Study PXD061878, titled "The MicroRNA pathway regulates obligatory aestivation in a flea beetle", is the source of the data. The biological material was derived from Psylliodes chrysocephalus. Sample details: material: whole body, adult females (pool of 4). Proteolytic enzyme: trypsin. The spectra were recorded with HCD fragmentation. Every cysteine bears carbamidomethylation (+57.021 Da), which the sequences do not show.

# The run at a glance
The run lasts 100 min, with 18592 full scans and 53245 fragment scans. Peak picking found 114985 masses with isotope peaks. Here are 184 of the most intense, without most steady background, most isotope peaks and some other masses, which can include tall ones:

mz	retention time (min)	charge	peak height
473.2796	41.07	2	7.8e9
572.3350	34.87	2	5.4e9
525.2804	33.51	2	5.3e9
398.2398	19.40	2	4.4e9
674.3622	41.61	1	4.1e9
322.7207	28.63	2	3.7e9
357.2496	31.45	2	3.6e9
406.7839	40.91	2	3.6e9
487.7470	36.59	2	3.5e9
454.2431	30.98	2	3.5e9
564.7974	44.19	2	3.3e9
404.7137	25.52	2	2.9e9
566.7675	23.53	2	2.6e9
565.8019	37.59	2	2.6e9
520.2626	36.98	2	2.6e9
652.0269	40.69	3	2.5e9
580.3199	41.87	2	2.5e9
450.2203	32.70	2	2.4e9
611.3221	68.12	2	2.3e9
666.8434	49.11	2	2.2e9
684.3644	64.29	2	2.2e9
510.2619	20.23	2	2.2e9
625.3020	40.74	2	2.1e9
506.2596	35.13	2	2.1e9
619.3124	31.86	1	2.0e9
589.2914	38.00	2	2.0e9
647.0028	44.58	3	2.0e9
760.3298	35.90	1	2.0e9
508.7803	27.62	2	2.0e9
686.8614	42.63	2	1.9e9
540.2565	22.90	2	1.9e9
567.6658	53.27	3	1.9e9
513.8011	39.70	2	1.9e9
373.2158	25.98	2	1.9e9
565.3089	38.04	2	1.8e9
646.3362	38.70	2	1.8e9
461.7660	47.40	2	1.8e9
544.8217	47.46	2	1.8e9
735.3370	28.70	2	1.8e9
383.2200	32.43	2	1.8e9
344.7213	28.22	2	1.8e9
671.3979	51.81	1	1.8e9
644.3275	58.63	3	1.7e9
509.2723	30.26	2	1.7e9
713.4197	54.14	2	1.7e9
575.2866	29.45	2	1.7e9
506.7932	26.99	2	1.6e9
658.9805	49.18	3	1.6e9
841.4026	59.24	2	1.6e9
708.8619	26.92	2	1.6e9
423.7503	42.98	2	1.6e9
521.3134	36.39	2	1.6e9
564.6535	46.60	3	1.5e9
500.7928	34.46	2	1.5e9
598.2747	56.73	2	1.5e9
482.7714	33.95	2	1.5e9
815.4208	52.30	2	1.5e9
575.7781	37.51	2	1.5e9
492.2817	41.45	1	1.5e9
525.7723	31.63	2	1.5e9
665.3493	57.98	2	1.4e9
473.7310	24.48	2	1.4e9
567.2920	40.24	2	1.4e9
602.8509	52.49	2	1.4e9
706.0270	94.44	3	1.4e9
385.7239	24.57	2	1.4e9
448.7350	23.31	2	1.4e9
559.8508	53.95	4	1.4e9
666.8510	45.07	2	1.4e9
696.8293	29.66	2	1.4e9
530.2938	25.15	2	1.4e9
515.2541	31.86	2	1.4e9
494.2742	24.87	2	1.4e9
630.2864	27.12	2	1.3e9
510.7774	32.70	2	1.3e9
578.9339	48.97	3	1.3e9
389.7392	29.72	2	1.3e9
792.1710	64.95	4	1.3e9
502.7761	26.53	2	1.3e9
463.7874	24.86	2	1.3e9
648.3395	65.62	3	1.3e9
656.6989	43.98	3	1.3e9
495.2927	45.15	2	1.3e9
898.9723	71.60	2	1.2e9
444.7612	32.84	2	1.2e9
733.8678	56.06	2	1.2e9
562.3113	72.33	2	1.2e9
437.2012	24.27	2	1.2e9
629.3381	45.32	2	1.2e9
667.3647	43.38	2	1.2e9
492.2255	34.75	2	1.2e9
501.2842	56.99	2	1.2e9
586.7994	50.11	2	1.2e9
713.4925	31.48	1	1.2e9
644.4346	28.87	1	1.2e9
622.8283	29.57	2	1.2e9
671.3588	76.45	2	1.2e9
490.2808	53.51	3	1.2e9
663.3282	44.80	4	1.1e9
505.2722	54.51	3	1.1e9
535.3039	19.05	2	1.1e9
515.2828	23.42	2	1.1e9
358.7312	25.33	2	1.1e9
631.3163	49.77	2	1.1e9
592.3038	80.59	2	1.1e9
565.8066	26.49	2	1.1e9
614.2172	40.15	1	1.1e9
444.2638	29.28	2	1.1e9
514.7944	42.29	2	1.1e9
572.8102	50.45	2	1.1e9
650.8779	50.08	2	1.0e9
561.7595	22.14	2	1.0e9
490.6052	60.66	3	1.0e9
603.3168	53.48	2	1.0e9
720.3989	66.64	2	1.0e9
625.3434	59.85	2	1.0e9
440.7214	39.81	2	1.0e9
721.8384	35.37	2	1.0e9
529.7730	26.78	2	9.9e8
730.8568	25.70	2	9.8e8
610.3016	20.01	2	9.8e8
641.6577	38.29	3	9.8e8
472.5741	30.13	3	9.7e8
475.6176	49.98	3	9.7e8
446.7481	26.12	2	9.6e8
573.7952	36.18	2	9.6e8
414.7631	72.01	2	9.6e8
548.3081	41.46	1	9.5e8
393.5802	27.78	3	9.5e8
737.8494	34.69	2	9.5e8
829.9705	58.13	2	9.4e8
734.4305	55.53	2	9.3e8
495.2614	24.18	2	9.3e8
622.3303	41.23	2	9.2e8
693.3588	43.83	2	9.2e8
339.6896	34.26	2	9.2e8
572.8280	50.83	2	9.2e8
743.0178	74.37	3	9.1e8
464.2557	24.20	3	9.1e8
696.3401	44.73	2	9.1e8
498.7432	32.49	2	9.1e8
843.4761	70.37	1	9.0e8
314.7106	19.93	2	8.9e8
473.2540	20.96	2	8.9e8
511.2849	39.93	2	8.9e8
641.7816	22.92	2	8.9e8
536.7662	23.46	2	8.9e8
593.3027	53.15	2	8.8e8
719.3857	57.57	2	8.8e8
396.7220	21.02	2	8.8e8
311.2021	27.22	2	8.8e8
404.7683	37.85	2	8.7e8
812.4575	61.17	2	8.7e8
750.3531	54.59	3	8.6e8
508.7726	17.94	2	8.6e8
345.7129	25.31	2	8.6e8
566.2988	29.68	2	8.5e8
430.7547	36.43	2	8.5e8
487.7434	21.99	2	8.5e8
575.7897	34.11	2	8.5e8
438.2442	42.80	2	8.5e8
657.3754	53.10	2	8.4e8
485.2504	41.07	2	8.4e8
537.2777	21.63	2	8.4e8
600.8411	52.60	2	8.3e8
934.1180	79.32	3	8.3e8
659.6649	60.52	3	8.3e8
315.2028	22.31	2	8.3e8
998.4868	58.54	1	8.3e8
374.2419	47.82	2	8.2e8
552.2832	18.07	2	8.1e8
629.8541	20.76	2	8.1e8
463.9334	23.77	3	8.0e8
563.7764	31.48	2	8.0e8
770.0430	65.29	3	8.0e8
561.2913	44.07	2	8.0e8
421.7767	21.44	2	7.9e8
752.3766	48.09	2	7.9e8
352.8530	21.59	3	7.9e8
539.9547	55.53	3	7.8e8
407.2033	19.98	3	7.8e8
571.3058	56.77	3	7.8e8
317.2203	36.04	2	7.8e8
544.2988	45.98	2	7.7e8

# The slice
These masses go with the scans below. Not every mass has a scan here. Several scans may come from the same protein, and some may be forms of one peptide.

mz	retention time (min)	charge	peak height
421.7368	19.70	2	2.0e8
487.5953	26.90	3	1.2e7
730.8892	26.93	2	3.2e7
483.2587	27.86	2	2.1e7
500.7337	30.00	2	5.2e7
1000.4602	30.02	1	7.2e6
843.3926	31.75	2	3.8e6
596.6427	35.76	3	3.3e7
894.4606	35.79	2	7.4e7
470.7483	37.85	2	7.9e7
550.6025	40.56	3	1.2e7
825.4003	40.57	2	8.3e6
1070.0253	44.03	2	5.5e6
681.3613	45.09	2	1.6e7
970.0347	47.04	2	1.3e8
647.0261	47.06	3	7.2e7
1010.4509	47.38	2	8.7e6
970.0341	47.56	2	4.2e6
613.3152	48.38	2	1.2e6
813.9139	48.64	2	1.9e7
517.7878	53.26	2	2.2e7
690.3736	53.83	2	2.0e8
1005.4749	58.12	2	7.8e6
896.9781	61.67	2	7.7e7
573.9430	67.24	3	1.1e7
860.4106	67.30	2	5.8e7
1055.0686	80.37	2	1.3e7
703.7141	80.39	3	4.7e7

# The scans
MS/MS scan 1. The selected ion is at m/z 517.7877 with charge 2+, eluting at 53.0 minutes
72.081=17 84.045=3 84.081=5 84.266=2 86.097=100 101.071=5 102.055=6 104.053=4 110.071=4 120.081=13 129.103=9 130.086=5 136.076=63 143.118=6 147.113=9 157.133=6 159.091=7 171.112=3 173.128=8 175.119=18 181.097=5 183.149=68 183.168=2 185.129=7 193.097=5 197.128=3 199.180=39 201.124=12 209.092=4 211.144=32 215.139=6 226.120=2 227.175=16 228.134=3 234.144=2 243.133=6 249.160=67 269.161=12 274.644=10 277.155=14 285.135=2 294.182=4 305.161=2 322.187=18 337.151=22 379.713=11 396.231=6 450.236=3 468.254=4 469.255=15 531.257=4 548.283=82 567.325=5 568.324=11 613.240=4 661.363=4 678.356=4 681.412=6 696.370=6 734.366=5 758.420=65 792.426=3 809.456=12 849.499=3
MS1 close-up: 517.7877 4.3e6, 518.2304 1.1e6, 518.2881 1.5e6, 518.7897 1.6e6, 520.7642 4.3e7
Peptide candidates:
1) YLPIPEFR (0.98)
Fragment annotation:
  175.119 y1 +R
  322.187 y2 +F
  548.283 y4 +PE
  274.644 y4++
  661.363 y5 +I
  758.420 y6 +P
  379.713 y6++
  277.155 b2 +YL
  305.161 y2-NH3
  531.257 y4-NH3
  249.160 a2
  183.149 internal LP-CO
  211.144 internal LP
  84.045 imm(E-H2O)
  86.097 imm(L/I)
  102.055 imm(E)
  120.081 imm(F)
  136.076 imm(Y)

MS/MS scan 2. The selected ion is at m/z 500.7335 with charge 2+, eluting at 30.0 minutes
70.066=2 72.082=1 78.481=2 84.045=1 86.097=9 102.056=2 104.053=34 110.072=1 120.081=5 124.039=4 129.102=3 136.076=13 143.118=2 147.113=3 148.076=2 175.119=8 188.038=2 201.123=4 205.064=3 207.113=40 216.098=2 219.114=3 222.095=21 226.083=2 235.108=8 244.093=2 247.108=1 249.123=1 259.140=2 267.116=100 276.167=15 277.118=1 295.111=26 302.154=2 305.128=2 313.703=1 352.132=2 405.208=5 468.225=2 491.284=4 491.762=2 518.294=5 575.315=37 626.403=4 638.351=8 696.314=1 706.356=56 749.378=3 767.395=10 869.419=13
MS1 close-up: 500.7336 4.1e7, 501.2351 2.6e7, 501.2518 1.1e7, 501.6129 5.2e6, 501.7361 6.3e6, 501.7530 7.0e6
Peptide candidates:
1) MYMGLETR (0.99)
Fragment annotation:
  175.119 y1 +R
  276.167 y2 +T
  405.208 y3 +E
  518.294 y4 +L
  575.315 y5 +G
  706.356 y6 +M
  869.419 y7 +Y
  295.111 b2 +MY
  259.140 y2-NH3
  267.116 a2
  302.154 internal MGL
  352.132 internal YMG
  84.045 imm(E-H2O)
  86.097 imm(L/I)
  102.056 imm(E)
  104.053 imm(M)
  136.076 imm(Y)

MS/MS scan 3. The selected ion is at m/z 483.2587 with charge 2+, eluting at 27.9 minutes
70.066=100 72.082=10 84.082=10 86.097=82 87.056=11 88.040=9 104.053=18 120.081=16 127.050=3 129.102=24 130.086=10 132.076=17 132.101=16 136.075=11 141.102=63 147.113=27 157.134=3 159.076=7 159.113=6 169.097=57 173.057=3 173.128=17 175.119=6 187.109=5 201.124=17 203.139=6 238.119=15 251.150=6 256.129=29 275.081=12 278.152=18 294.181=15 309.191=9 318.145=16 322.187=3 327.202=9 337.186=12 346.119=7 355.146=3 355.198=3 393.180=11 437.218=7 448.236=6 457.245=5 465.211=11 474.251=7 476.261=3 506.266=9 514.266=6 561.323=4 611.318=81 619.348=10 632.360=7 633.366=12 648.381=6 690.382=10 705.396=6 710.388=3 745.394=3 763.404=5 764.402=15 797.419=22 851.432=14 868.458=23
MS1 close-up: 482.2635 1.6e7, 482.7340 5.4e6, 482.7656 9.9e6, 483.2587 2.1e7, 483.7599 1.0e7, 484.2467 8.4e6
Peptide candidates:
1) PASVPGYFK (0.99)
Fragment annotation:
  147.113 y1 +K
  294.181 y2 +F
  457.245 y3 +Y
  514.266 y4 +G
  611.318 y5 +P
  710.388 y6 +V
  797.419 y7 +S
  868.458 y8 +A
  169.097 b2 +PA
  256.129 b3 +S
  355.198 b4 +V
  129.102 y1-H2O
  130.086 y1-NH3
  851.432 y8-NH3
  238.119 b3-H2O
  337.186 b4-H2O
  141.102 a2
  327.202 a4
  474.251 precursor-H2O++
  159.076 internal AS
  159.113 internal SV-CO
  187.109 internal SV
  318.145 internal PGY
  465.211 internal PGYF
  70.066 imm(P)
  72.082 imm(V)
  84.082 imm(K-NH3)
  120.081 imm(F)
  136.075 imm(Y)

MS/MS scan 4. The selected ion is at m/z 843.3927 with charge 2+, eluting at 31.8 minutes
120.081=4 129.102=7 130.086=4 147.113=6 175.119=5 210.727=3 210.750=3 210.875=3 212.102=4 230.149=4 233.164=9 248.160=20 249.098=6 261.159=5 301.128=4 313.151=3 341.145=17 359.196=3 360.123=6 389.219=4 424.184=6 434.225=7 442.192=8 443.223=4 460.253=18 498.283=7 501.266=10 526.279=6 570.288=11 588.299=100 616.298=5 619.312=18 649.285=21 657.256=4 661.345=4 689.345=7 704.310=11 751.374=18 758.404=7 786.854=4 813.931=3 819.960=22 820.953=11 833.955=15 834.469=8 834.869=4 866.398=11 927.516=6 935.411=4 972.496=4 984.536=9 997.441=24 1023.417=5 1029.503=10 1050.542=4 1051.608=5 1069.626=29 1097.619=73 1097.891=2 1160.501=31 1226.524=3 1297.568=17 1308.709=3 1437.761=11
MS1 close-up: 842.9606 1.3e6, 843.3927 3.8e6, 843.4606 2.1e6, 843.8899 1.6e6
Peptide candidates:
1) LFQHYMDYQPSTR (0.99)
Fragment annotation:
  175.119 y1 +R
  460.253 y4 +PST
  588.299 y5 +Q
  751.374 y6 +Y
  866.398 y7 +D
  997.441 y8 +M
  1160.501 y9 +Y
  1297.568 y10 +H
  649.285 y10++
  786.854 y12++ +FQ
  261.159 b2 +LF
  389.219 b3 +Q
  526.279 b4 +H
  689.345 b5 +Y
  935.411 b7 +MD
  1226.524 b9 +YQ
  443.223 y4-NH3
  704.310 y11-H2O++
  233.164 a2
  498.283 a4
  661.345 a5
  834.869 precursor-NH3++
  301.128 internal HY
  313.151 internal QPS
  120.081 imm(F)

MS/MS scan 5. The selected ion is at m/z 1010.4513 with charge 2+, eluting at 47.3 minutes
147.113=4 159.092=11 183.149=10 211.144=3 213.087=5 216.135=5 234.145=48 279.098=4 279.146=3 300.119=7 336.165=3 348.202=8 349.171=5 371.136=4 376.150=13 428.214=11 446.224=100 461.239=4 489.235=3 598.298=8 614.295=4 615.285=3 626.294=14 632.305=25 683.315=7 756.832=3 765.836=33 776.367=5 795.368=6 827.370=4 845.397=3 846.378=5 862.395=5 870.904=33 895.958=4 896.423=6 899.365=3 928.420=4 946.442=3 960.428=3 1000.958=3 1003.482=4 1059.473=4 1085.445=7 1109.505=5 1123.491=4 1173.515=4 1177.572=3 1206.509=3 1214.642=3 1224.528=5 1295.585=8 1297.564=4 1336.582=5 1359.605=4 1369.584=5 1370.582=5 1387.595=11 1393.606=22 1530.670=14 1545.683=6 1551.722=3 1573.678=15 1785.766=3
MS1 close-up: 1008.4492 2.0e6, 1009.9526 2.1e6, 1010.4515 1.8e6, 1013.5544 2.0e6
Peptide candidates:
1) YDPIHGYNYTYWPDSK isolated at M+1 (0.99)
Fragment annotation:
  147.113 y1 +K
  234.145 y2 +S
  349.171 y3 +D
  446.224 y4 +P
  632.305 y5 +W
  795.368 y6 +Y
  896.423 y7 +T
  1059.473 y8 +Y
  1173.515 y9 +N
  1336.582 y10 +Y
  1393.606 y11 +G
  1530.670 y12 +H
  765.836 y12++
  870.904 y14++ +PI
  928.420 y15++ +D
  279.098 b2 +YD
  376.150 b3 +P
  489.235 b4 +I
  626.294 b5 +H
  683.315 b6 +G
  846.378 b7 +Y
  960.428 b8 +N
  1123.491 b9 +Y
  1224.528 b10 +T
  1387.595 b11 +Y
  1573.678 b12 +W
  1785.766 b14 +PD
  216.135 y2-H2O
  428.214 y4-H2O
  614.295 y5-H2O
  615.285 y5-NH3
  756.832 y12-H2O++
  862.395 y14-NH3++
  1206.509 b10-H2O
  1369.584 b11-H2O
  1370.582 b11-NH3
  461.239 a4
  598.298 a5
  1359.605 a11
  1545.683 a12
  183.149 internal PI-CO
  211.144 internal PI
  213.087 internal DP
  300.119 internal PDS
  348.202 internal PIH
  159.092 imm(W)

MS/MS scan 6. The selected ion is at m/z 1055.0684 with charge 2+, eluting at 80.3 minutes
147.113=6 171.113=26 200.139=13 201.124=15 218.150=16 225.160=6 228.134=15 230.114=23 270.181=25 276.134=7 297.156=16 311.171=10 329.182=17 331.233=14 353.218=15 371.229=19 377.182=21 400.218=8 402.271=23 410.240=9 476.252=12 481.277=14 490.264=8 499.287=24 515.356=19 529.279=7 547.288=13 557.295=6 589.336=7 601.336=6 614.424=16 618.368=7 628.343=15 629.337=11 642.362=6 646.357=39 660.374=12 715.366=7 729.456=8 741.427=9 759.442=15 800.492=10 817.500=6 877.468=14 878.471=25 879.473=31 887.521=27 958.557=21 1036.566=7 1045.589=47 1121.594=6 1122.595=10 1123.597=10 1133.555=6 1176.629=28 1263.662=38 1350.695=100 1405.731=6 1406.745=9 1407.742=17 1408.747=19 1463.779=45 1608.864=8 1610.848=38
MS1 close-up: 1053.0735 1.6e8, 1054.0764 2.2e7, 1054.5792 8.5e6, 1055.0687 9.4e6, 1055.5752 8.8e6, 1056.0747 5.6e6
Peptide candidates:
1) AVVTQFISSMSASADVLALAK (0.99)
Fragment annotation:
  147.113 y1 +K
  218.150 y2 +A
  331.233 y3 +L
  402.271 y4 +A
  515.356 y5 +L
  614.424 y6 +V
  729.456 y7 +D
  800.492 y8 +A
  887.521 y9 +S
  958.557 y10 +A
  1045.589 y11 +S
  1176.629 y12 +M
  1263.662 y13 +S
  1350.695 y14 +S
  1463.779 y15 +I
  1610.848 y16 +F
  171.113 b2 +AV
  270.181 b3 +V
  371.229 b4 +T
  499.287 b5 +Q
  646.357 b6 +F
  759.442 b7 +I
  200.139 y2-H2O
  201.124 y2-NH3
  353.218 b4-H2O
  481.277 b5-H2O
  628.343 b6-H2O
  741.427 b7-H2O
  230.114 internal TQ
  276.134 internal QF
  311.171 internal VTQ-H2O
  329.182 internal VTQ
  377.182 internal TQF
  476.252 internal VTQF
  490.264 internal TQFI

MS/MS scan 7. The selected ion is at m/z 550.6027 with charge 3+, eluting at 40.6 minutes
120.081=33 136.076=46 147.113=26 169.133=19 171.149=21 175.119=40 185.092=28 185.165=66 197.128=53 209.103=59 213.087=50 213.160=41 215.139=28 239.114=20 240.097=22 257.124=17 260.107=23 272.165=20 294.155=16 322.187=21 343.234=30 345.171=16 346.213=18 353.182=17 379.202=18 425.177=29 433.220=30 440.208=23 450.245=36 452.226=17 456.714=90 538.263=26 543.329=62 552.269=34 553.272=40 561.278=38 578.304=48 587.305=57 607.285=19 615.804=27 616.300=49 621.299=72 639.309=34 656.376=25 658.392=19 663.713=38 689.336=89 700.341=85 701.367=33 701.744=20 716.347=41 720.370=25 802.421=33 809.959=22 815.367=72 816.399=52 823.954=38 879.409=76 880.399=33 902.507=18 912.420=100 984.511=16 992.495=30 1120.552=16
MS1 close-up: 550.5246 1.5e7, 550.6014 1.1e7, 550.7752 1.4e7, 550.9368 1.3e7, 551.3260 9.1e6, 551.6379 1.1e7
Peptide candidates:
1) AHTDITVPDFTNYR (0.99)
Fragment annotation:
  175.119 y1 +R
  452.226 y3 +NY
  553.272 y4 +T
  700.341 y5 +F
  815.367 y6 +D
  912.420 y7 +P
  456.714 y7++
  209.103 b2 +AH
  425.177 b4 +TD
  538.263 b5 +I
  639.309 b6 +T
  621.299 b6-H2O
  720.370 b7-H2O
  120.081 imm(F)
  136.076 imm(Y)

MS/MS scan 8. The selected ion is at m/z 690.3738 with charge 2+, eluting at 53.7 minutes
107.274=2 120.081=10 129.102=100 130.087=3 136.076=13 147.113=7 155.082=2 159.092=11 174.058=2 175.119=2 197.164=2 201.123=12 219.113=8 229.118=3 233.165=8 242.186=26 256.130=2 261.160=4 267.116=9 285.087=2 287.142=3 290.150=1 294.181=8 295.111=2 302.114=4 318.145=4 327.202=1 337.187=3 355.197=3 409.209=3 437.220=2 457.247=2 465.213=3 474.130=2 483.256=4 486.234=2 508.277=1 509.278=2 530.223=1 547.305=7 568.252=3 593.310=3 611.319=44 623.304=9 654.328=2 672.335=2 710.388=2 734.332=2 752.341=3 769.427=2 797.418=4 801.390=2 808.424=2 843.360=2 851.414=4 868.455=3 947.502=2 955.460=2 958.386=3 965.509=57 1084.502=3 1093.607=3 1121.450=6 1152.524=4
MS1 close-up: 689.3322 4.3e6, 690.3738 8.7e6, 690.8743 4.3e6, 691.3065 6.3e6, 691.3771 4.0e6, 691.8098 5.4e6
Relative to scan 3, the neutral mass is about 414.23 Da heavier. Recurring here: that scan's y1, y2, y3, y5, y6, y7 and y8. Moved by the same mass: that scan's b4 to 769.427 (b7 here).
Peptide candidates:
1) (+42.01)-MLKPASVPGYFK (0.99)
Fragment annotation:
  147.113 y1 +K
  294.181 y2 +F
  457.247 y3 +Y
  611.319 y5 +PG
  710.388 y6 +V
  797.418 y7 +S
  868.455 y8 +A
  965.509 y9 +P
  483.256 y9++
  1093.607 y10 +K
  547.305 y10++
  174.058 b1 +(+42.01)-M
  287.142 b2 +L
  769.427 b7
  129.102 y1-H2O
  130.087 y1-NH3
  947.502 y9-H2O
  256.130 internal PAS
  318.145 internal PGY
  355.197 internal PASV
  465.213 internal PGYF
  120.081 imm(F)
  136.076 imm(Y)

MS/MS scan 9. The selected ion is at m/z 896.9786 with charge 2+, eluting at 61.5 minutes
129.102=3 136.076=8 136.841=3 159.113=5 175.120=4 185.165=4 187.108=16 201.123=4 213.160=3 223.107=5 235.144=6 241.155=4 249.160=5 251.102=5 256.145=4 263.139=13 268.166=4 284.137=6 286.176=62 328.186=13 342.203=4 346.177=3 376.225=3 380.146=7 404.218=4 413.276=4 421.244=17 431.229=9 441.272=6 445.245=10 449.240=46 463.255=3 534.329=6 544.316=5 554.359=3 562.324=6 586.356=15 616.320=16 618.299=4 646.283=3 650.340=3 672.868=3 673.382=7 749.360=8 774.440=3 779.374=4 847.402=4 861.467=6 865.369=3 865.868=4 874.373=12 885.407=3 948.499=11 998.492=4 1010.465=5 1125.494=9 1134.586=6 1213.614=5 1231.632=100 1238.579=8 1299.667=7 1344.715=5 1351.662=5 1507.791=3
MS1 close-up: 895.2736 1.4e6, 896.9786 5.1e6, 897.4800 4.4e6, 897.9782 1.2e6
Peptide candidates:
1) SVVYIPWSSTSPAALSK (0.99)
Fragment annotation:
  586.356 y6
  673.382 y7 +S
  774.440 y8 +T
  861.467 y9 +S
  948.499 y10 +S
  1134.586 y11 +W
  1231.632 y12 +P
  616.320 y12++
  1344.715 y13 +I
  672.868 y13++
  1507.791 y14 +Y
  187.108 b2 +SV
  286.176 b3 +V
  449.240 b4 +Y
  562.324 b5 +I
  129.102 y1-H2O
  1213.614 y12-H2O
  268.166 b3-H2O
  544.316 b5-H2O
  159.113 a2
  421.244 a4
  534.329 a5
  201.123 internal LS
  235.144 internal VY-CO
  256.145 internal PW-CO
  263.139 internal VY
  284.137 internal PW
  376.225 internal VYI
  646.283 internal PWSSTS
  136.076 imm(Y)

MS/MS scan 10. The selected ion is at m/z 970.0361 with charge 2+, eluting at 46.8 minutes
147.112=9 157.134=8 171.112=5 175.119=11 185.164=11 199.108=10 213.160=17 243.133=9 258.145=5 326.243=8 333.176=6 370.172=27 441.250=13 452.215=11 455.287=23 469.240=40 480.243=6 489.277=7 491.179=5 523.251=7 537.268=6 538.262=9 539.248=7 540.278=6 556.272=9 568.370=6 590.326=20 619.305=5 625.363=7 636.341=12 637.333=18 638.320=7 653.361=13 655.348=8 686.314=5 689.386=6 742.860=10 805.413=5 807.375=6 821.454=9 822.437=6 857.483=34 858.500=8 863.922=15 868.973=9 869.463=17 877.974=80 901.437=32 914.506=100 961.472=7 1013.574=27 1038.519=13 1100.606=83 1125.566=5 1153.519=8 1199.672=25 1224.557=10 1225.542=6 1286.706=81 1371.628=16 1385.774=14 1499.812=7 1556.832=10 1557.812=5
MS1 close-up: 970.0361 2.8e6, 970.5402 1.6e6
Peptide candidates:
1) ALPTGNVSVSVGPAVTSQVR (0.99)
Fragment annotation:
  175.119 y1 +R
  489.277 y4 +SQV
  590.326 y5 +T
  857.483 y8 +PAV
  914.506 y9 +G
  1013.574 y10 +V
  1100.606 y11 +S
  1199.672 y12 +V
  1286.706 y13 +S
  1385.774 y14 +V
  1499.812 y15 +N
  1556.832 y16 +G
  877.974 y18++ +PT
  653.361 b7
  868.973 y18-H2O++
  869.463 y18-NH3++
  537.268 b6-NH3
  636.341 b7-NH3
  821.454 b9-H2O
  822.437 b9-NH3
  157.134 a2
  625.363 a7
  171.112 internal AV
  199.108 internal PT
  370.172 internal PTGN
  469.240 internal PTGNV
  556.272 internal PTGNVS

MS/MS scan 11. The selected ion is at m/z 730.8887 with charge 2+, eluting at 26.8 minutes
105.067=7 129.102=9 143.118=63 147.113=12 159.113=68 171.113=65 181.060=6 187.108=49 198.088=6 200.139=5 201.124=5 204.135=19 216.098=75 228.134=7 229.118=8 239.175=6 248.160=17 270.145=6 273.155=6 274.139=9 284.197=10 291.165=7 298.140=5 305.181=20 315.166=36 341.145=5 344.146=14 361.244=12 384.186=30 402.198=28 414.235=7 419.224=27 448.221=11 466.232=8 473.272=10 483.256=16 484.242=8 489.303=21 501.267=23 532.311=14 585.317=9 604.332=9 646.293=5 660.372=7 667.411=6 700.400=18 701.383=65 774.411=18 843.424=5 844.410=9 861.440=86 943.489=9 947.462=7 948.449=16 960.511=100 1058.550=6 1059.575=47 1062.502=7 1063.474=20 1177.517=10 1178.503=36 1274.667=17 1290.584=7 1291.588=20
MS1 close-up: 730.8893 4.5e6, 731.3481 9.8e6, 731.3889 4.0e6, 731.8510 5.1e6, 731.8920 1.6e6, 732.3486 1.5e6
Peptide candidates:
1) SVSQVVSNQLNTGK (0.99)
Fragment annotation:
  147.113 y1 +K
  204.135 y2 +G
  305.181 y3 +T
  419.224 y4 +N
  532.311 y5 +L
  660.372 y6 +Q
  774.411 y7 +N
  861.440 y8 +S
  960.511 y9 +V
  1059.575 y10 +V
  1274.667 y12 +SQ
  187.108 b2 +SV
  274.139 b3 +S
  402.198 b4 +Q
  501.267 b5 +V
  129.102 y1-H2O
  843.424 y8-H2O
  844.410 y8-NH3
  943.489 y9-NH3
  585.317 y11-H2O++
  384.186 b4-H2O
  483.256 b5-H2O
  484.242 b5-NH3
  159.113 a2
  473.272 a5
  198.088 internal SQ-H2O
  200.139 internal QV-CO
  216.098 internal SQ
  228.134 internal QV
  315.166 internal VSQ
  414.235 internal VSQV
Looks chimeric with: AVLDDSCPNQLTK [z=2] - b2 171.113, y2 248.160, b3 284.197, y3 361.244, y4 489.303, y6 700.400, y8 947.462, y10 1177.517

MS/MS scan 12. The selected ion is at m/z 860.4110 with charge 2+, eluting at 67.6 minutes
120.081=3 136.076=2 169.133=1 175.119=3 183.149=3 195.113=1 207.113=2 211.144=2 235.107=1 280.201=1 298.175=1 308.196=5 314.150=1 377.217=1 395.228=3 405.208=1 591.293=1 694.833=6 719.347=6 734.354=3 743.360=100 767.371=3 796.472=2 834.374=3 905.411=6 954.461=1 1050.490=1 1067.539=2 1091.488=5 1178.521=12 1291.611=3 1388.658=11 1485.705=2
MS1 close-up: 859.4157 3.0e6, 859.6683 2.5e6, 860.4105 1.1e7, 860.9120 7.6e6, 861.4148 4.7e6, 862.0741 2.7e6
Peptide candidates:
1) FSPPISWADQWTER (0.99)
Fragment annotation:
  175.119 y1 +R
  405.208 y3 +TE
  591.293 y4 +W
  719.347 y5 +Q
  834.374 y6 +D
  905.411 y7 +A
  1091.488 y8 +W
  1178.521 y9 +S
  1291.611 y10 +I
  1388.658 y11 +P
  694.833 y11++
  1485.705 y12 +P
  743.360 y12++
  235.107 b2 +FS
  734.354 y12-H2O++
  314.150 b3-H2O
  207.113 a2
  183.149 internal PI-CO
  195.113 internal PP
  211.144 internal PI
  298.175 internal PIS
  308.196 internal PPI
  395.228 internal SPPI
  120.081 imm(F)

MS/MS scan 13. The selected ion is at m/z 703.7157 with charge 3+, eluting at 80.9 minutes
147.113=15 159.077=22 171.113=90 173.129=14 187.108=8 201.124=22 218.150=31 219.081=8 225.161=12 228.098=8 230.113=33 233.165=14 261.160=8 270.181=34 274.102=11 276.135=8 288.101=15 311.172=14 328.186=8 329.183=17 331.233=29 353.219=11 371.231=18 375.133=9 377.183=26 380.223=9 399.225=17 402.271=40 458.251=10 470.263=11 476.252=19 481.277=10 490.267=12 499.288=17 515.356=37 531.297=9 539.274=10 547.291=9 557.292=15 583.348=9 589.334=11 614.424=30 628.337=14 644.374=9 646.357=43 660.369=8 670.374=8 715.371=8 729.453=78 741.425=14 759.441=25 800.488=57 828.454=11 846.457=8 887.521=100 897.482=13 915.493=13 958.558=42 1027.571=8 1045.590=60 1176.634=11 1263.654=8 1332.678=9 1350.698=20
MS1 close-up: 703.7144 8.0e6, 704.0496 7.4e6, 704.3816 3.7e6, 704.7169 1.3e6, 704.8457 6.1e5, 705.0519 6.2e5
The same neutral mass as scan 6, in a different charge state. Shared peaks include that scan's y7, y8, y9, y10, y11, y12, y13 and y14.
Peptide candidates:
1) AVVTQFISSMSASADVLALAK (0.99)
Fragment annotation:
  147.113 y1 +K
  218.150 y2 +A
  331.233 y3 +L
  402.271 y4 +A
  515.356 y5 +L
  614.424 y6 +V
  729.453 y7 +D
  800.488 y8 +A
  887.521 y9 +S
  958.558 y10 +A
  1045.590 y11 +S
  1176.634 y12 +M
  1263.654 y13 +S
  1350.698 y14 +S
  171.113 b2 +AV
  270.181 b3 +V
  371.231 b4 +T
  499.288 b5 +Q
  646.357 b6 +F
  759.441 b7 +I
  201.124 y2-NH3
  1027.571 y11-H2O
  1332.678 y14-H2O
  353.219 b4-H2O
  481.277 b5-H2O
  741.425 b7-H2O
  828.454 b8-H2O
  915.493 b9-H2O
  159.077 internal SA
  219.081 internal SM
  230.113 internal TQ
  233.165 internal FI-CO
  261.160 internal FI
  274.102 internal SAD
  276.135 internal QF
  311.172 internal VTQ-H2O
  328.186 internal DVL
  329.183 internal VTQ
  377.183 internal TQF
  399.225 internal ADVL
  476.252 internal VTQF
  490.267 internal TQFI

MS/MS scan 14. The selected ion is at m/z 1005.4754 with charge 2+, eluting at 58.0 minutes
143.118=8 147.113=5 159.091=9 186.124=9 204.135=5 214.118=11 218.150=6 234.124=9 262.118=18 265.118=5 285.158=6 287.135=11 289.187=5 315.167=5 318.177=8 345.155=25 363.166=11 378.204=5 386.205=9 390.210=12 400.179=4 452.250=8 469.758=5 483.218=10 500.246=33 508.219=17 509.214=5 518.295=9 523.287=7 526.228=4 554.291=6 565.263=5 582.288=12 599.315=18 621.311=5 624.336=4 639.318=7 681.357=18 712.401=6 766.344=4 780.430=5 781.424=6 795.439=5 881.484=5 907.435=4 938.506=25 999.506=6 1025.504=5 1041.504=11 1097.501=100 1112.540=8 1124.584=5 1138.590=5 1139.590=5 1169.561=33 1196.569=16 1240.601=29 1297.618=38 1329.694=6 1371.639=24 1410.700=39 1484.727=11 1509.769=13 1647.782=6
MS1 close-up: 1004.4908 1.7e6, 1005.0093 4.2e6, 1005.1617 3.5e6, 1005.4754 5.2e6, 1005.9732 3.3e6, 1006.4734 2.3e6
Peptide candidates:
1) NFTYLMAGACTVGTAYAAK (0.99)
Fragment annotation:
  147.113 y1 +K
  218.150 y2 +A
  289.187 y3 +A
  452.250 y4 +Y
  523.287 y5 +A
  624.336 y6 +T
  681.357 y7 +G
  780.430 y8 +V
  1041.504 y10 +CT
  1112.540 y11 +A
  1169.561 y12 +G
  1240.601 y13 +A
  1371.639 y14 +M
  1484.727 y15 +L
  1647.782 y16 +Y
  262.118 b2 +NF
  363.166 b3 +T
  526.228 b4 +Y
  639.318 b5 +L
  345.155 b3-H2O
  508.219 b4-H2O
  234.124 a2
  378.204 internal TYL
Looks chimeric with: NVTNAVITVPAYFNDSQR [z=2] - b2 214.118, b3 315.167, y3 390.210, b5 500.246, b6 599.315, b7 712.401, y6 766.344, y9 1097.501, y10 1196.569, y11 1297.618, y12 1410.700, y13 1509.769

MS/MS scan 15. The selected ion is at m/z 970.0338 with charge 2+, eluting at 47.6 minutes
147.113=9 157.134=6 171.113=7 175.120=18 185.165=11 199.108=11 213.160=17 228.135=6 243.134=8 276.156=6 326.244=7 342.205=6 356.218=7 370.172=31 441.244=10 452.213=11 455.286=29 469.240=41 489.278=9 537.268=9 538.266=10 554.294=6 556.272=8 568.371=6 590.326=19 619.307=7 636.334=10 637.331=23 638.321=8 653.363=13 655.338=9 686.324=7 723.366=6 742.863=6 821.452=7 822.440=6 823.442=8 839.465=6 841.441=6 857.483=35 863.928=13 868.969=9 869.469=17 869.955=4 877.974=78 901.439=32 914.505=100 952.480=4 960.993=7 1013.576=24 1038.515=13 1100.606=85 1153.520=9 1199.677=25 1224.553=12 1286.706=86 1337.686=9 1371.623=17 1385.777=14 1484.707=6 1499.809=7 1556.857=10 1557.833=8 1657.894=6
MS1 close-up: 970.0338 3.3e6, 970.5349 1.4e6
Same precursor as scan 10. Recurring here: scan 10's y9, y10, y11, y12, y13, y14, y15 and y18++.
Peptide candidates:
1) ALPTGNVSVSVGPAVTSQVR (0.99)
Fragment annotation:
  175.120 y1 +R
  489.278 y4 +SQV
  590.326 y5 +T
  857.483 y8 +PAV
  914.505 y9 +G
  1013.576 y10 +V
  1100.606 y11 +S
  1199.677 y12 +V
  1286.706 y13 +S
  1385.777 y14 +V
  1499.809 y15 +N
  1657.894 y17 +TG
  877.974 y18++ +P
  554.294 b6
  653.363 b7 +V
  839.465 b9 +SV
  868.969 y18-H2O++
  869.469 y18-NH3++
  537.268 b6-NH3
  636.334 b7-NH3
  723.366 b8-NH3
  821.452 b9-H2O
  822.440 b9-NH3
  157.134 a2
  171.113 internal AV
  199.108 internal PT
  228.135 internal QV
  370.172 internal PTGN
  469.240 internal PTGNV
  556.272 internal PTGNVS

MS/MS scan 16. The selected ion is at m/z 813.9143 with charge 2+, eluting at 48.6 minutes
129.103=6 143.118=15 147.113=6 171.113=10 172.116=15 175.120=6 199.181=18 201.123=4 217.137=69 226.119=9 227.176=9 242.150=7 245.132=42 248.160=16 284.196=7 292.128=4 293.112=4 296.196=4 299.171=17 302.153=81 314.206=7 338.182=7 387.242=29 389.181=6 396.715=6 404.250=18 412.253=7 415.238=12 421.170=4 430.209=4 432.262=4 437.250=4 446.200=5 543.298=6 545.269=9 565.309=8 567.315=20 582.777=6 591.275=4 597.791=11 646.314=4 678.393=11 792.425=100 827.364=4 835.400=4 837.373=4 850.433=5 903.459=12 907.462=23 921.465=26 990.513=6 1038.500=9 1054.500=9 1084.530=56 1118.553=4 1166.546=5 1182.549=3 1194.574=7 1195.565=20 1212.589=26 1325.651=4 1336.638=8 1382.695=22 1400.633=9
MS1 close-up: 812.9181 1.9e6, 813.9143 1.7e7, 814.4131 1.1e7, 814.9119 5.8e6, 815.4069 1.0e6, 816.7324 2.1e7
Peptide candidates:
1) MLGLQYEPQYGVTK (0.99)
Fragment annotation:
  147.113 y1 +K
  248.160 y2 +T
  404.250 y4 +GV
  567.315 y5 +Y
  792.425 y7 +PQ
  396.715 y7++
  921.465 y8 +E
  1084.530 y9 +Y
  1212.589 y10 +Q
  1382.695 y12 +GL
  245.132 b2 +ML
  302.153 b3 +G
  415.238 b4 +L
  543.298 b5 +Q
  835.400 b7 +YE
  129.103 y1-H2O
  903.459 y8-H2O
  1194.574 y10-H2O
  1195.565 y10-NH3
  597.791 y10-H2O++
  217.137 a2
  387.242 a4
  143.118 internal LG-CO
  171.113 internal LG
  201.123 internal VT
  226.119 internal PQ
  242.150 internal LQ
  284.196 internal LGL
  292.128 internal QY
  293.112 internal YE
  299.171 internal GLQ
  389.181 internal PQY
  412.253 internal LGLQ
  421.170 internal QYE
  446.200 internal PQYG
  545.269 internal PQYGV
Looks chimeric with: IISM(+15.99)QMGGDLGAVYR [z=2] - y1 175.120, b2 227.176, b3 314.206, y2 338.182, y3 437.250, y5 565.309, y6 678.393, y9 907.462, y10 1038.500, y13 1400.633

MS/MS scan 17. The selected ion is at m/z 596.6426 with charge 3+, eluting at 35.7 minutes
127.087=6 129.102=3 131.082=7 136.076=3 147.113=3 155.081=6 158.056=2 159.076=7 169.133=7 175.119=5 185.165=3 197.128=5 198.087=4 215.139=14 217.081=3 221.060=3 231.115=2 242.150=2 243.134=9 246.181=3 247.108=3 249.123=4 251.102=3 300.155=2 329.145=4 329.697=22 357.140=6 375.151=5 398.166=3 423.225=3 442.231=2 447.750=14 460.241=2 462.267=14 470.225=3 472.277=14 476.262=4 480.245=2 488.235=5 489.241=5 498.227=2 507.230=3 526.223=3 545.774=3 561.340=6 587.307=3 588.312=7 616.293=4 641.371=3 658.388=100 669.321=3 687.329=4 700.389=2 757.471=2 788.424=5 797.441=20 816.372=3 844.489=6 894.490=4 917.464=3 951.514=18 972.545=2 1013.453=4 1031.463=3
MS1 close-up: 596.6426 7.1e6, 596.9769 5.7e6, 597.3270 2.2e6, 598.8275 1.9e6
Peptide candidates:
1) SASEIQAEQSVPVSSLR (0.99)
Fragment annotation:
  175.119 y1 +R
  462.267 y4 +SSL
  561.340 y5 +V
  658.388 y6 +P
  329.697 y6++
  844.489 y8 +SV
  972.545 y9 +Q
  159.076 b2 +SA
  375.151 b4 +SE
  488.235 b5 +I
  616.293 b6 +Q
  687.329 b7 +A
  816.372 b8 +E
  1031.463 b10 +QS
  357.140 b4-H2O
  470.225 b5-H2O
  669.321 b7-H2O
  1013.453 b10-H2O
  131.082 a2
  460.241 a5
  169.133 internal VP-CO
  197.128 internal VP
  217.081 internal SE
  242.150 internal IQ
  329.145 internal QAE
  442.231 internal EIQA
Looks chimeric with: LEGPPLDPEVK [z=2] - y1 147.113, b2 243.134, y2 246.181, b3 300.155, y4 472.277, y5 587.307, y6 700.389, y7 797.441, y8 894.490, y9 951.514

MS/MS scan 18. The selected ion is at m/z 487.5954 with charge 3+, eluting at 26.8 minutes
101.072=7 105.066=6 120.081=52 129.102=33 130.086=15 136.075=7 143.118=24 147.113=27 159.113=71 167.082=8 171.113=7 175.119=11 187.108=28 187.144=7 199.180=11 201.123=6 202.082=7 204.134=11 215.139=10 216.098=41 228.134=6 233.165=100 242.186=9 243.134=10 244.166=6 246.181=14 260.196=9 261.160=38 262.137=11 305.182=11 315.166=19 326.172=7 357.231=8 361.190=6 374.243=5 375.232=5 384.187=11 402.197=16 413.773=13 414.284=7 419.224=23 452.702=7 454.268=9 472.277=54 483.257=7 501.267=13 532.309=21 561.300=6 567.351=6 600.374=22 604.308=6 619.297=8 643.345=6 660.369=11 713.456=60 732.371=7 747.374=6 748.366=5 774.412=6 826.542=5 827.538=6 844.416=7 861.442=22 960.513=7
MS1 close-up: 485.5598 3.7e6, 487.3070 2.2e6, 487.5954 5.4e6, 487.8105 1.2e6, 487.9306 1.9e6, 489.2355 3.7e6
Same neutral mass as scan 11, in a different charge state and at about the same time. The peaks in common include scan 11's y2, y3, y4, y5, y6, y7, y8 and y9.
Peptide candidates:
1) SVSQVVSNQLNTGK (0.98)
Fragment annotation:
  147.113 y1 +K
  204.134 y2 +G
  305.182 y3 +T
  419.224 y4 +N
  532.309 y5 +L
  660.369 y6 +Q
  774.412 y7 +N
  861.442 y8 +S
  960.513 y9 +V
  187.108 b2 +SV
  402.197 b4 +SQ
  501.267 b5 +V
  129.102 y1-H2O
  130.086 y1-NH3
  643.345 y6-NH3
  844.416 y8-NH3
  384.187 b4-H2O
  483.257 b5-H2O
  159.113 a2
  315.166 internal VSQ
  101.072 imm(Q)

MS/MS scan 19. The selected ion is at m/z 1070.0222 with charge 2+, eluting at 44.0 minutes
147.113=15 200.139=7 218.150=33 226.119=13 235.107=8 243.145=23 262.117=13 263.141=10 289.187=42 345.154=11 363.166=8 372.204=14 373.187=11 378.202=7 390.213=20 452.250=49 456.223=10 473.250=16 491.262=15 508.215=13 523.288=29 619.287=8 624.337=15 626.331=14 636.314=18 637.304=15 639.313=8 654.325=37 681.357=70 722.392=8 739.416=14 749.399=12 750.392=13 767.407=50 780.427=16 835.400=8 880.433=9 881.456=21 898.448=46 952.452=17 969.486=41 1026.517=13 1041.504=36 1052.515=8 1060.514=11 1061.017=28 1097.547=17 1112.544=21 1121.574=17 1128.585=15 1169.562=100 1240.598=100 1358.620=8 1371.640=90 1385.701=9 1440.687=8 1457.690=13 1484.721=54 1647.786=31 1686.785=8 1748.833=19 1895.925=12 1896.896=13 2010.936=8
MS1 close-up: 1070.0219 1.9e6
Peptide candidates:
1) KNFTYLMAGACTVGTAYAAK isolated at M+1 (0.99)
Fragment annotation:
  147.113 y1 +K
  218.150 y2 +A
  289.187 y3 +A
  452.250 y4 +Y
  523.288 y5 +A
  624.337 y6 +T
  681.357 y7 +G
  780.427 y8 +V
  1041.504 y10 +CT
  1112.544 y11 +A
  1169.562 y12 +G
  1240.598 y13 +A
  1371.640 y14 +M
  1484.721 y15 +L
  1647.786 y16 +Y
  1748.833 y17 +T
  243.145 b2 +KN
  390.213 b3 +F
  491.262 b4 +T
  654.325 b5 +Y
  767.407 b6 +L
  898.448 b7 +M
  969.486 b8 +A
  1097.547 b10 +GA
  1358.620 b12 +CT
  1457.690 b13 +V
  1686.785 b16 +GTA
  200.139 y2-H2O
  226.119 b2-NH3
  372.204 b3-H2O
  373.187 b3-NH3
  473.250 b4-H2O
  636.314 b5-H2O
  637.304 b5-NH3
  749.399 b6-H2O
  880.433 b7-H2O
  952.452 b8-NH3
  626.331 a5
  739.416 a6
  1060.514 precursor-H2O++
  1061.017 precursor-NH3++
  235.107 internal AY
  262.117 internal NF
  345.154 internal NFT-H2O
  363.166 internal NFT
  378.202 internal TYL

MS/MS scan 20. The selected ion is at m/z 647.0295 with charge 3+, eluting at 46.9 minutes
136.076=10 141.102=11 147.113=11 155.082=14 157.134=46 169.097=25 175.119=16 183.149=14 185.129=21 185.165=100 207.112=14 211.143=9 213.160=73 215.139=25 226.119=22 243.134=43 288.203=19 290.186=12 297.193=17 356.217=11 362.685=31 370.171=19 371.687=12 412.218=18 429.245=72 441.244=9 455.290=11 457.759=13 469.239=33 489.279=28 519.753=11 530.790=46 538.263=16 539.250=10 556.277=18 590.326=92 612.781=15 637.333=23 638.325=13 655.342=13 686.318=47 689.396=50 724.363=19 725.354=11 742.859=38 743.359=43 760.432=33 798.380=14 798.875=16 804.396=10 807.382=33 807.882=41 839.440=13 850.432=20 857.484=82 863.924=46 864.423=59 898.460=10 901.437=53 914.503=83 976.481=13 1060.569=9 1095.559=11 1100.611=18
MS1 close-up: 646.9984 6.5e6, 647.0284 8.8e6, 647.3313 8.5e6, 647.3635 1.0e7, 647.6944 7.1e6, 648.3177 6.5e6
Same neutral mass as scan 10, in a different charge state and at about the same time. Recurring here: scan 10's y1, y4, y5, y8, y9 and y11.
Peptide candidates:
1) ALPTGNVSVSVGPAVTSQVR (0.90)
Fragment annotation:
  175.119 y1 +R
  489.279 y4 +SQV
  590.326 y5 +T
  689.396 y6 +V
  760.432 y7 +A
  857.484 y8 +P
  429.245 y8++
  914.503 y9 +G
  457.759 y9++
  1100.611 y11 +SV
  185.129 b2 +AL
  157.134 a2
  226.119 internal GPA
  370.171 internal PTGN
  469.239 internal PTGNV
  556.277 internal PTGNVS

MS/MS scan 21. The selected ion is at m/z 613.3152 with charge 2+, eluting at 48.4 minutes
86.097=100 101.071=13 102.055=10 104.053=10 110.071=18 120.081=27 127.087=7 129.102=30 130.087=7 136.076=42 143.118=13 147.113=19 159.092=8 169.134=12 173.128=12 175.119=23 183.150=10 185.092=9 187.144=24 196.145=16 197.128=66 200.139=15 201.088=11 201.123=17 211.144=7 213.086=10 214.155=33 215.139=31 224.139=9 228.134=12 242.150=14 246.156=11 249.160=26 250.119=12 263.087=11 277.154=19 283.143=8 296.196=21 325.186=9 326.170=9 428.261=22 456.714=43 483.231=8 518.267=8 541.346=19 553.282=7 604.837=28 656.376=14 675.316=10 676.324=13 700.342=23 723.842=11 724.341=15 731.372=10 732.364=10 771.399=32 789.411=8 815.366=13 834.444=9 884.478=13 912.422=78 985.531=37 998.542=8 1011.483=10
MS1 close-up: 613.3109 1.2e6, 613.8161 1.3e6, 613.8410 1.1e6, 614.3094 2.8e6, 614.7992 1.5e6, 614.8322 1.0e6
Compared with scan 7, the neutral mass is about 424.17 Da lighter. The peaks in common include that scan's y1, y5, y6, y7 and y7++. Moved by the same mass: scan 7's b6 to 215.139 (b2 here).
Peptide candidates:
1) ITVPDFTNYR (0.99)
Fragment annotation:
  175.119 y1 +R
  700.342 y5
  815.366 y6 +D
  912.422 y7 +P
  456.714 y7++
  1011.483 y8 +V
  215.139 b2 +IT
  197.128 b2-H2O
  296.196 b3-H2O
  187.144 a2
  173.128 internal TV-CO
  185.092 internal PD-CO
  201.123 internal TV
  213.086 internal PD
  86.097 imm(L/I)
  120.081 imm(F)
  136.076 imm(Y)

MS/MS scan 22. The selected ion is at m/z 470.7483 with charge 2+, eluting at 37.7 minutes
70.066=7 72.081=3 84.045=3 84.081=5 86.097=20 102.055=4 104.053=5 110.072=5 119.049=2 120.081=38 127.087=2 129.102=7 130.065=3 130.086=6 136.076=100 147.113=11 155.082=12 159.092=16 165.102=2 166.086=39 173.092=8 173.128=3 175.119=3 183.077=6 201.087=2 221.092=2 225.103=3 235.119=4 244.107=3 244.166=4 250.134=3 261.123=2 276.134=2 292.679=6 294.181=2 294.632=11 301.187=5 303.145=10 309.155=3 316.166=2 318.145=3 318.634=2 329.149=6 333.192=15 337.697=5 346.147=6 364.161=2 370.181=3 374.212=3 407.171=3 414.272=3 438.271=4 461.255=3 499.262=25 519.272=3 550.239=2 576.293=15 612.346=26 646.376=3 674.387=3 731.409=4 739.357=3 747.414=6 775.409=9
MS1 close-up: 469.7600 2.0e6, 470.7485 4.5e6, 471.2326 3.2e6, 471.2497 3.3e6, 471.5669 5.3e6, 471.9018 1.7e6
Peptide candidates: not identified

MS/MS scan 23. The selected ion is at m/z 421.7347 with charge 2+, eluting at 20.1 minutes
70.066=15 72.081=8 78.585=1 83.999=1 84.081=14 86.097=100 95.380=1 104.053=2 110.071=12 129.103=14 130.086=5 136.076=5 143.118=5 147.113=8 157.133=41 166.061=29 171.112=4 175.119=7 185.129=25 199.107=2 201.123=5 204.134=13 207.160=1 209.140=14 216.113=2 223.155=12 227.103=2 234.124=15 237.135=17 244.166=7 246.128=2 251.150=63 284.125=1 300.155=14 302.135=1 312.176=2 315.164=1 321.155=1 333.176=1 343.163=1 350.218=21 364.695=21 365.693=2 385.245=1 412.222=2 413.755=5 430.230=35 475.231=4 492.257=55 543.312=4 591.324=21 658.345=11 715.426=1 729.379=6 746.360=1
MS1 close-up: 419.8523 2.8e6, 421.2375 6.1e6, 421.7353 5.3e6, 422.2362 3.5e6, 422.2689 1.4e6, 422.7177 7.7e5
Peptide candidates:
1) LADIPEGK (0.99)
Fragment annotation:
  147.113 y1 +K
  204.134 y2 +G
  333.176 y3 +E
  430.230 y4 +P
  543.312 y5 +I
  658.345 y6 +D
  729.379 y7 +A
  185.129 b2 +LA
  300.155 b3 +D
  129.103 y1-H2O
  130.086 y1-NH3
  315.164 y3-H2O
  412.222 y4-H2O
  157.133 a2
  199.107 internal PE-CO
  227.103 internal PE
  284.125 internal PEG
  70.066 imm(P)
  84.081 imm(K-NH3)
  86.097 imm(L/I)

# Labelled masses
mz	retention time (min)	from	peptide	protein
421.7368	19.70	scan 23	LADIPEGK	Cytochrome b-c1 complex subunit Rieske, mitochondrial (A0A9P0DAI0)
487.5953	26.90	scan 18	SVSQVVSNQLNTGK	Cytochrome b-c1 complex subunit Rieske, mitochondrial (A0A9P0DAI0)
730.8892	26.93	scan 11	SVSQVVSNQLNTGK	Cytochrome b-c1 complex subunit Rieske, mitochondrial (A0A9P0DAI0)
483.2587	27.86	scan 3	PASVPGYFK	Cytochrome b-c1 complex subunit Rieske, mitochondrial (A0A9P0DAI0)
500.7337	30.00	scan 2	MYMGLETR	Uncharacterized protein (A0A9P0GGQ3)
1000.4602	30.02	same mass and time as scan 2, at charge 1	MYMGLETR	Uncharacterized protein (A0A9P0GGQ3)
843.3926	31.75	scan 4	LFQHYMDYQPSTR	Uncharacterized protein (A0A9P0GGQ3)
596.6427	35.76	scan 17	SASEIQAEQSVPVSSLR	Cytochrome b-c1 complex subunit Rieske, mitochondrial (A0A9P0DAI0)
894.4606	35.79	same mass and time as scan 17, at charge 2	SASEIQAEQSVPVSSLR	Cytochrome b-c1 complex subunit Rieske, mitochondrial (A0A9P0DAI0)
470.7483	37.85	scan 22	unlabelled	-
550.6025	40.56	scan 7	AHTDITVPDFTNYR	Cytochrome b-c1 complex subunit Rieske, mitochondrial (A0A9P0DAI0)
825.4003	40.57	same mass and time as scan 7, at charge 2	AHTDITVPDFTNYR	Cytochrome b-c1 complex subunit Rieske, mitochondrial (A0A9P0DAI0)
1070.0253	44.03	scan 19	KNFTYLMAGACTVGTAYAAK isolated at M+1	Cytochrome b-c1 complex subunit Rieske, mitochondrial (A0A9P0DAI0)
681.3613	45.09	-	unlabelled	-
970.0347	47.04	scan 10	ALPTGNVSVSVGPAVTSQVR	Cytochrome b-c1 complex subunit Rieske, mitochondrial (A0A9P0DAI0)
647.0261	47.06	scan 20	ALPTGNVSVSVGPAVTSQVR	Cytochrome b-c1 complex subunit Rieske, mitochondrial (A0A9P0DAI0)
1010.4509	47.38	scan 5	YDPIHGYNYTYWPDSK isolated at M+1	Uncharacterized protein (A0A9P0GGQ3)
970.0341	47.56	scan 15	ALPTGNVSVSVGPAVTSQVR	Cytochrome b-c1 complex subunit Rieske, mitochondrial (A0A9P0DAI0)
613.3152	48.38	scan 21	ITVPDFTNYR	Cytochrome b-c1 complex subunit Rieske, mitochondrial (A0A9P0DAI0)
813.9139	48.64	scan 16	MLGLQYEPQYGVTK	Uncharacterized protein (A0A9P0GGQ3)
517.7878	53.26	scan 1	YLPIPEFR	Uncharacterized protein (A0A9P0GGQ3)
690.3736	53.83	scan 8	(+42.01)-MLKPASVPGYFK	Cytochrome b-c1 complex subunit Rieske, mitochondrial (A0A9P0DAI0)
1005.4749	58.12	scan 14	NFTYLMAGACTVGTAYAAK	Cytochrome b-c1 complex subunit Rieske, mitochondrial (A0A9P0DAI0)
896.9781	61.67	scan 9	SVVYIPWSSTSPAALSK	Cytochrome b-c1 complex subunit Rieske, mitochondrial (A0A9P0DAI0)
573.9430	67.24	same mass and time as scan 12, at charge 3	FSPPISWADQWTER	Uncharacterized protein (A0A9P0GGQ3)
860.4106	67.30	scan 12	FSPPISWADQWTER	Uncharacterized protein (A0A9P0GGQ3)
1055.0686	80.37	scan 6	AVVTQFISSMSASADVLALAK	Cytochrome b-c1 complex subunit Rieske, mitochondrial (A0A9P0DAI0)
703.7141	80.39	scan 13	AVVTQFISSMSASADVLALAK	Cytochrome b-c1 complex subunit Rieske, mitochondrial (A0A9P0DAI0)

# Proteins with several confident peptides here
- Scans 1, 2, 4, 5, 12 and 16: 6 peptides of Uncharacterized protein (PSYICH_LOCUS9591, A0A9P0GGQ3). These scans cover residues 1-14, 50-57, 71-94, 101-114 and 128-140 of its 153 residues.
- Scans 3, 6, 7, 8, 9, 10, 11, 13, 14, 15, 17, 18, 19, 20, 21 and 23: 12 peptides of Cytochrome b-c1 complex subunit Rieske, mitochondrial (PSYICH_LOCUS13911, A0A9P0DAI0). These scans cover residues 1-26, 35-71, 73-86, 105-145, 150-157 and 174-190 of its 268 residues.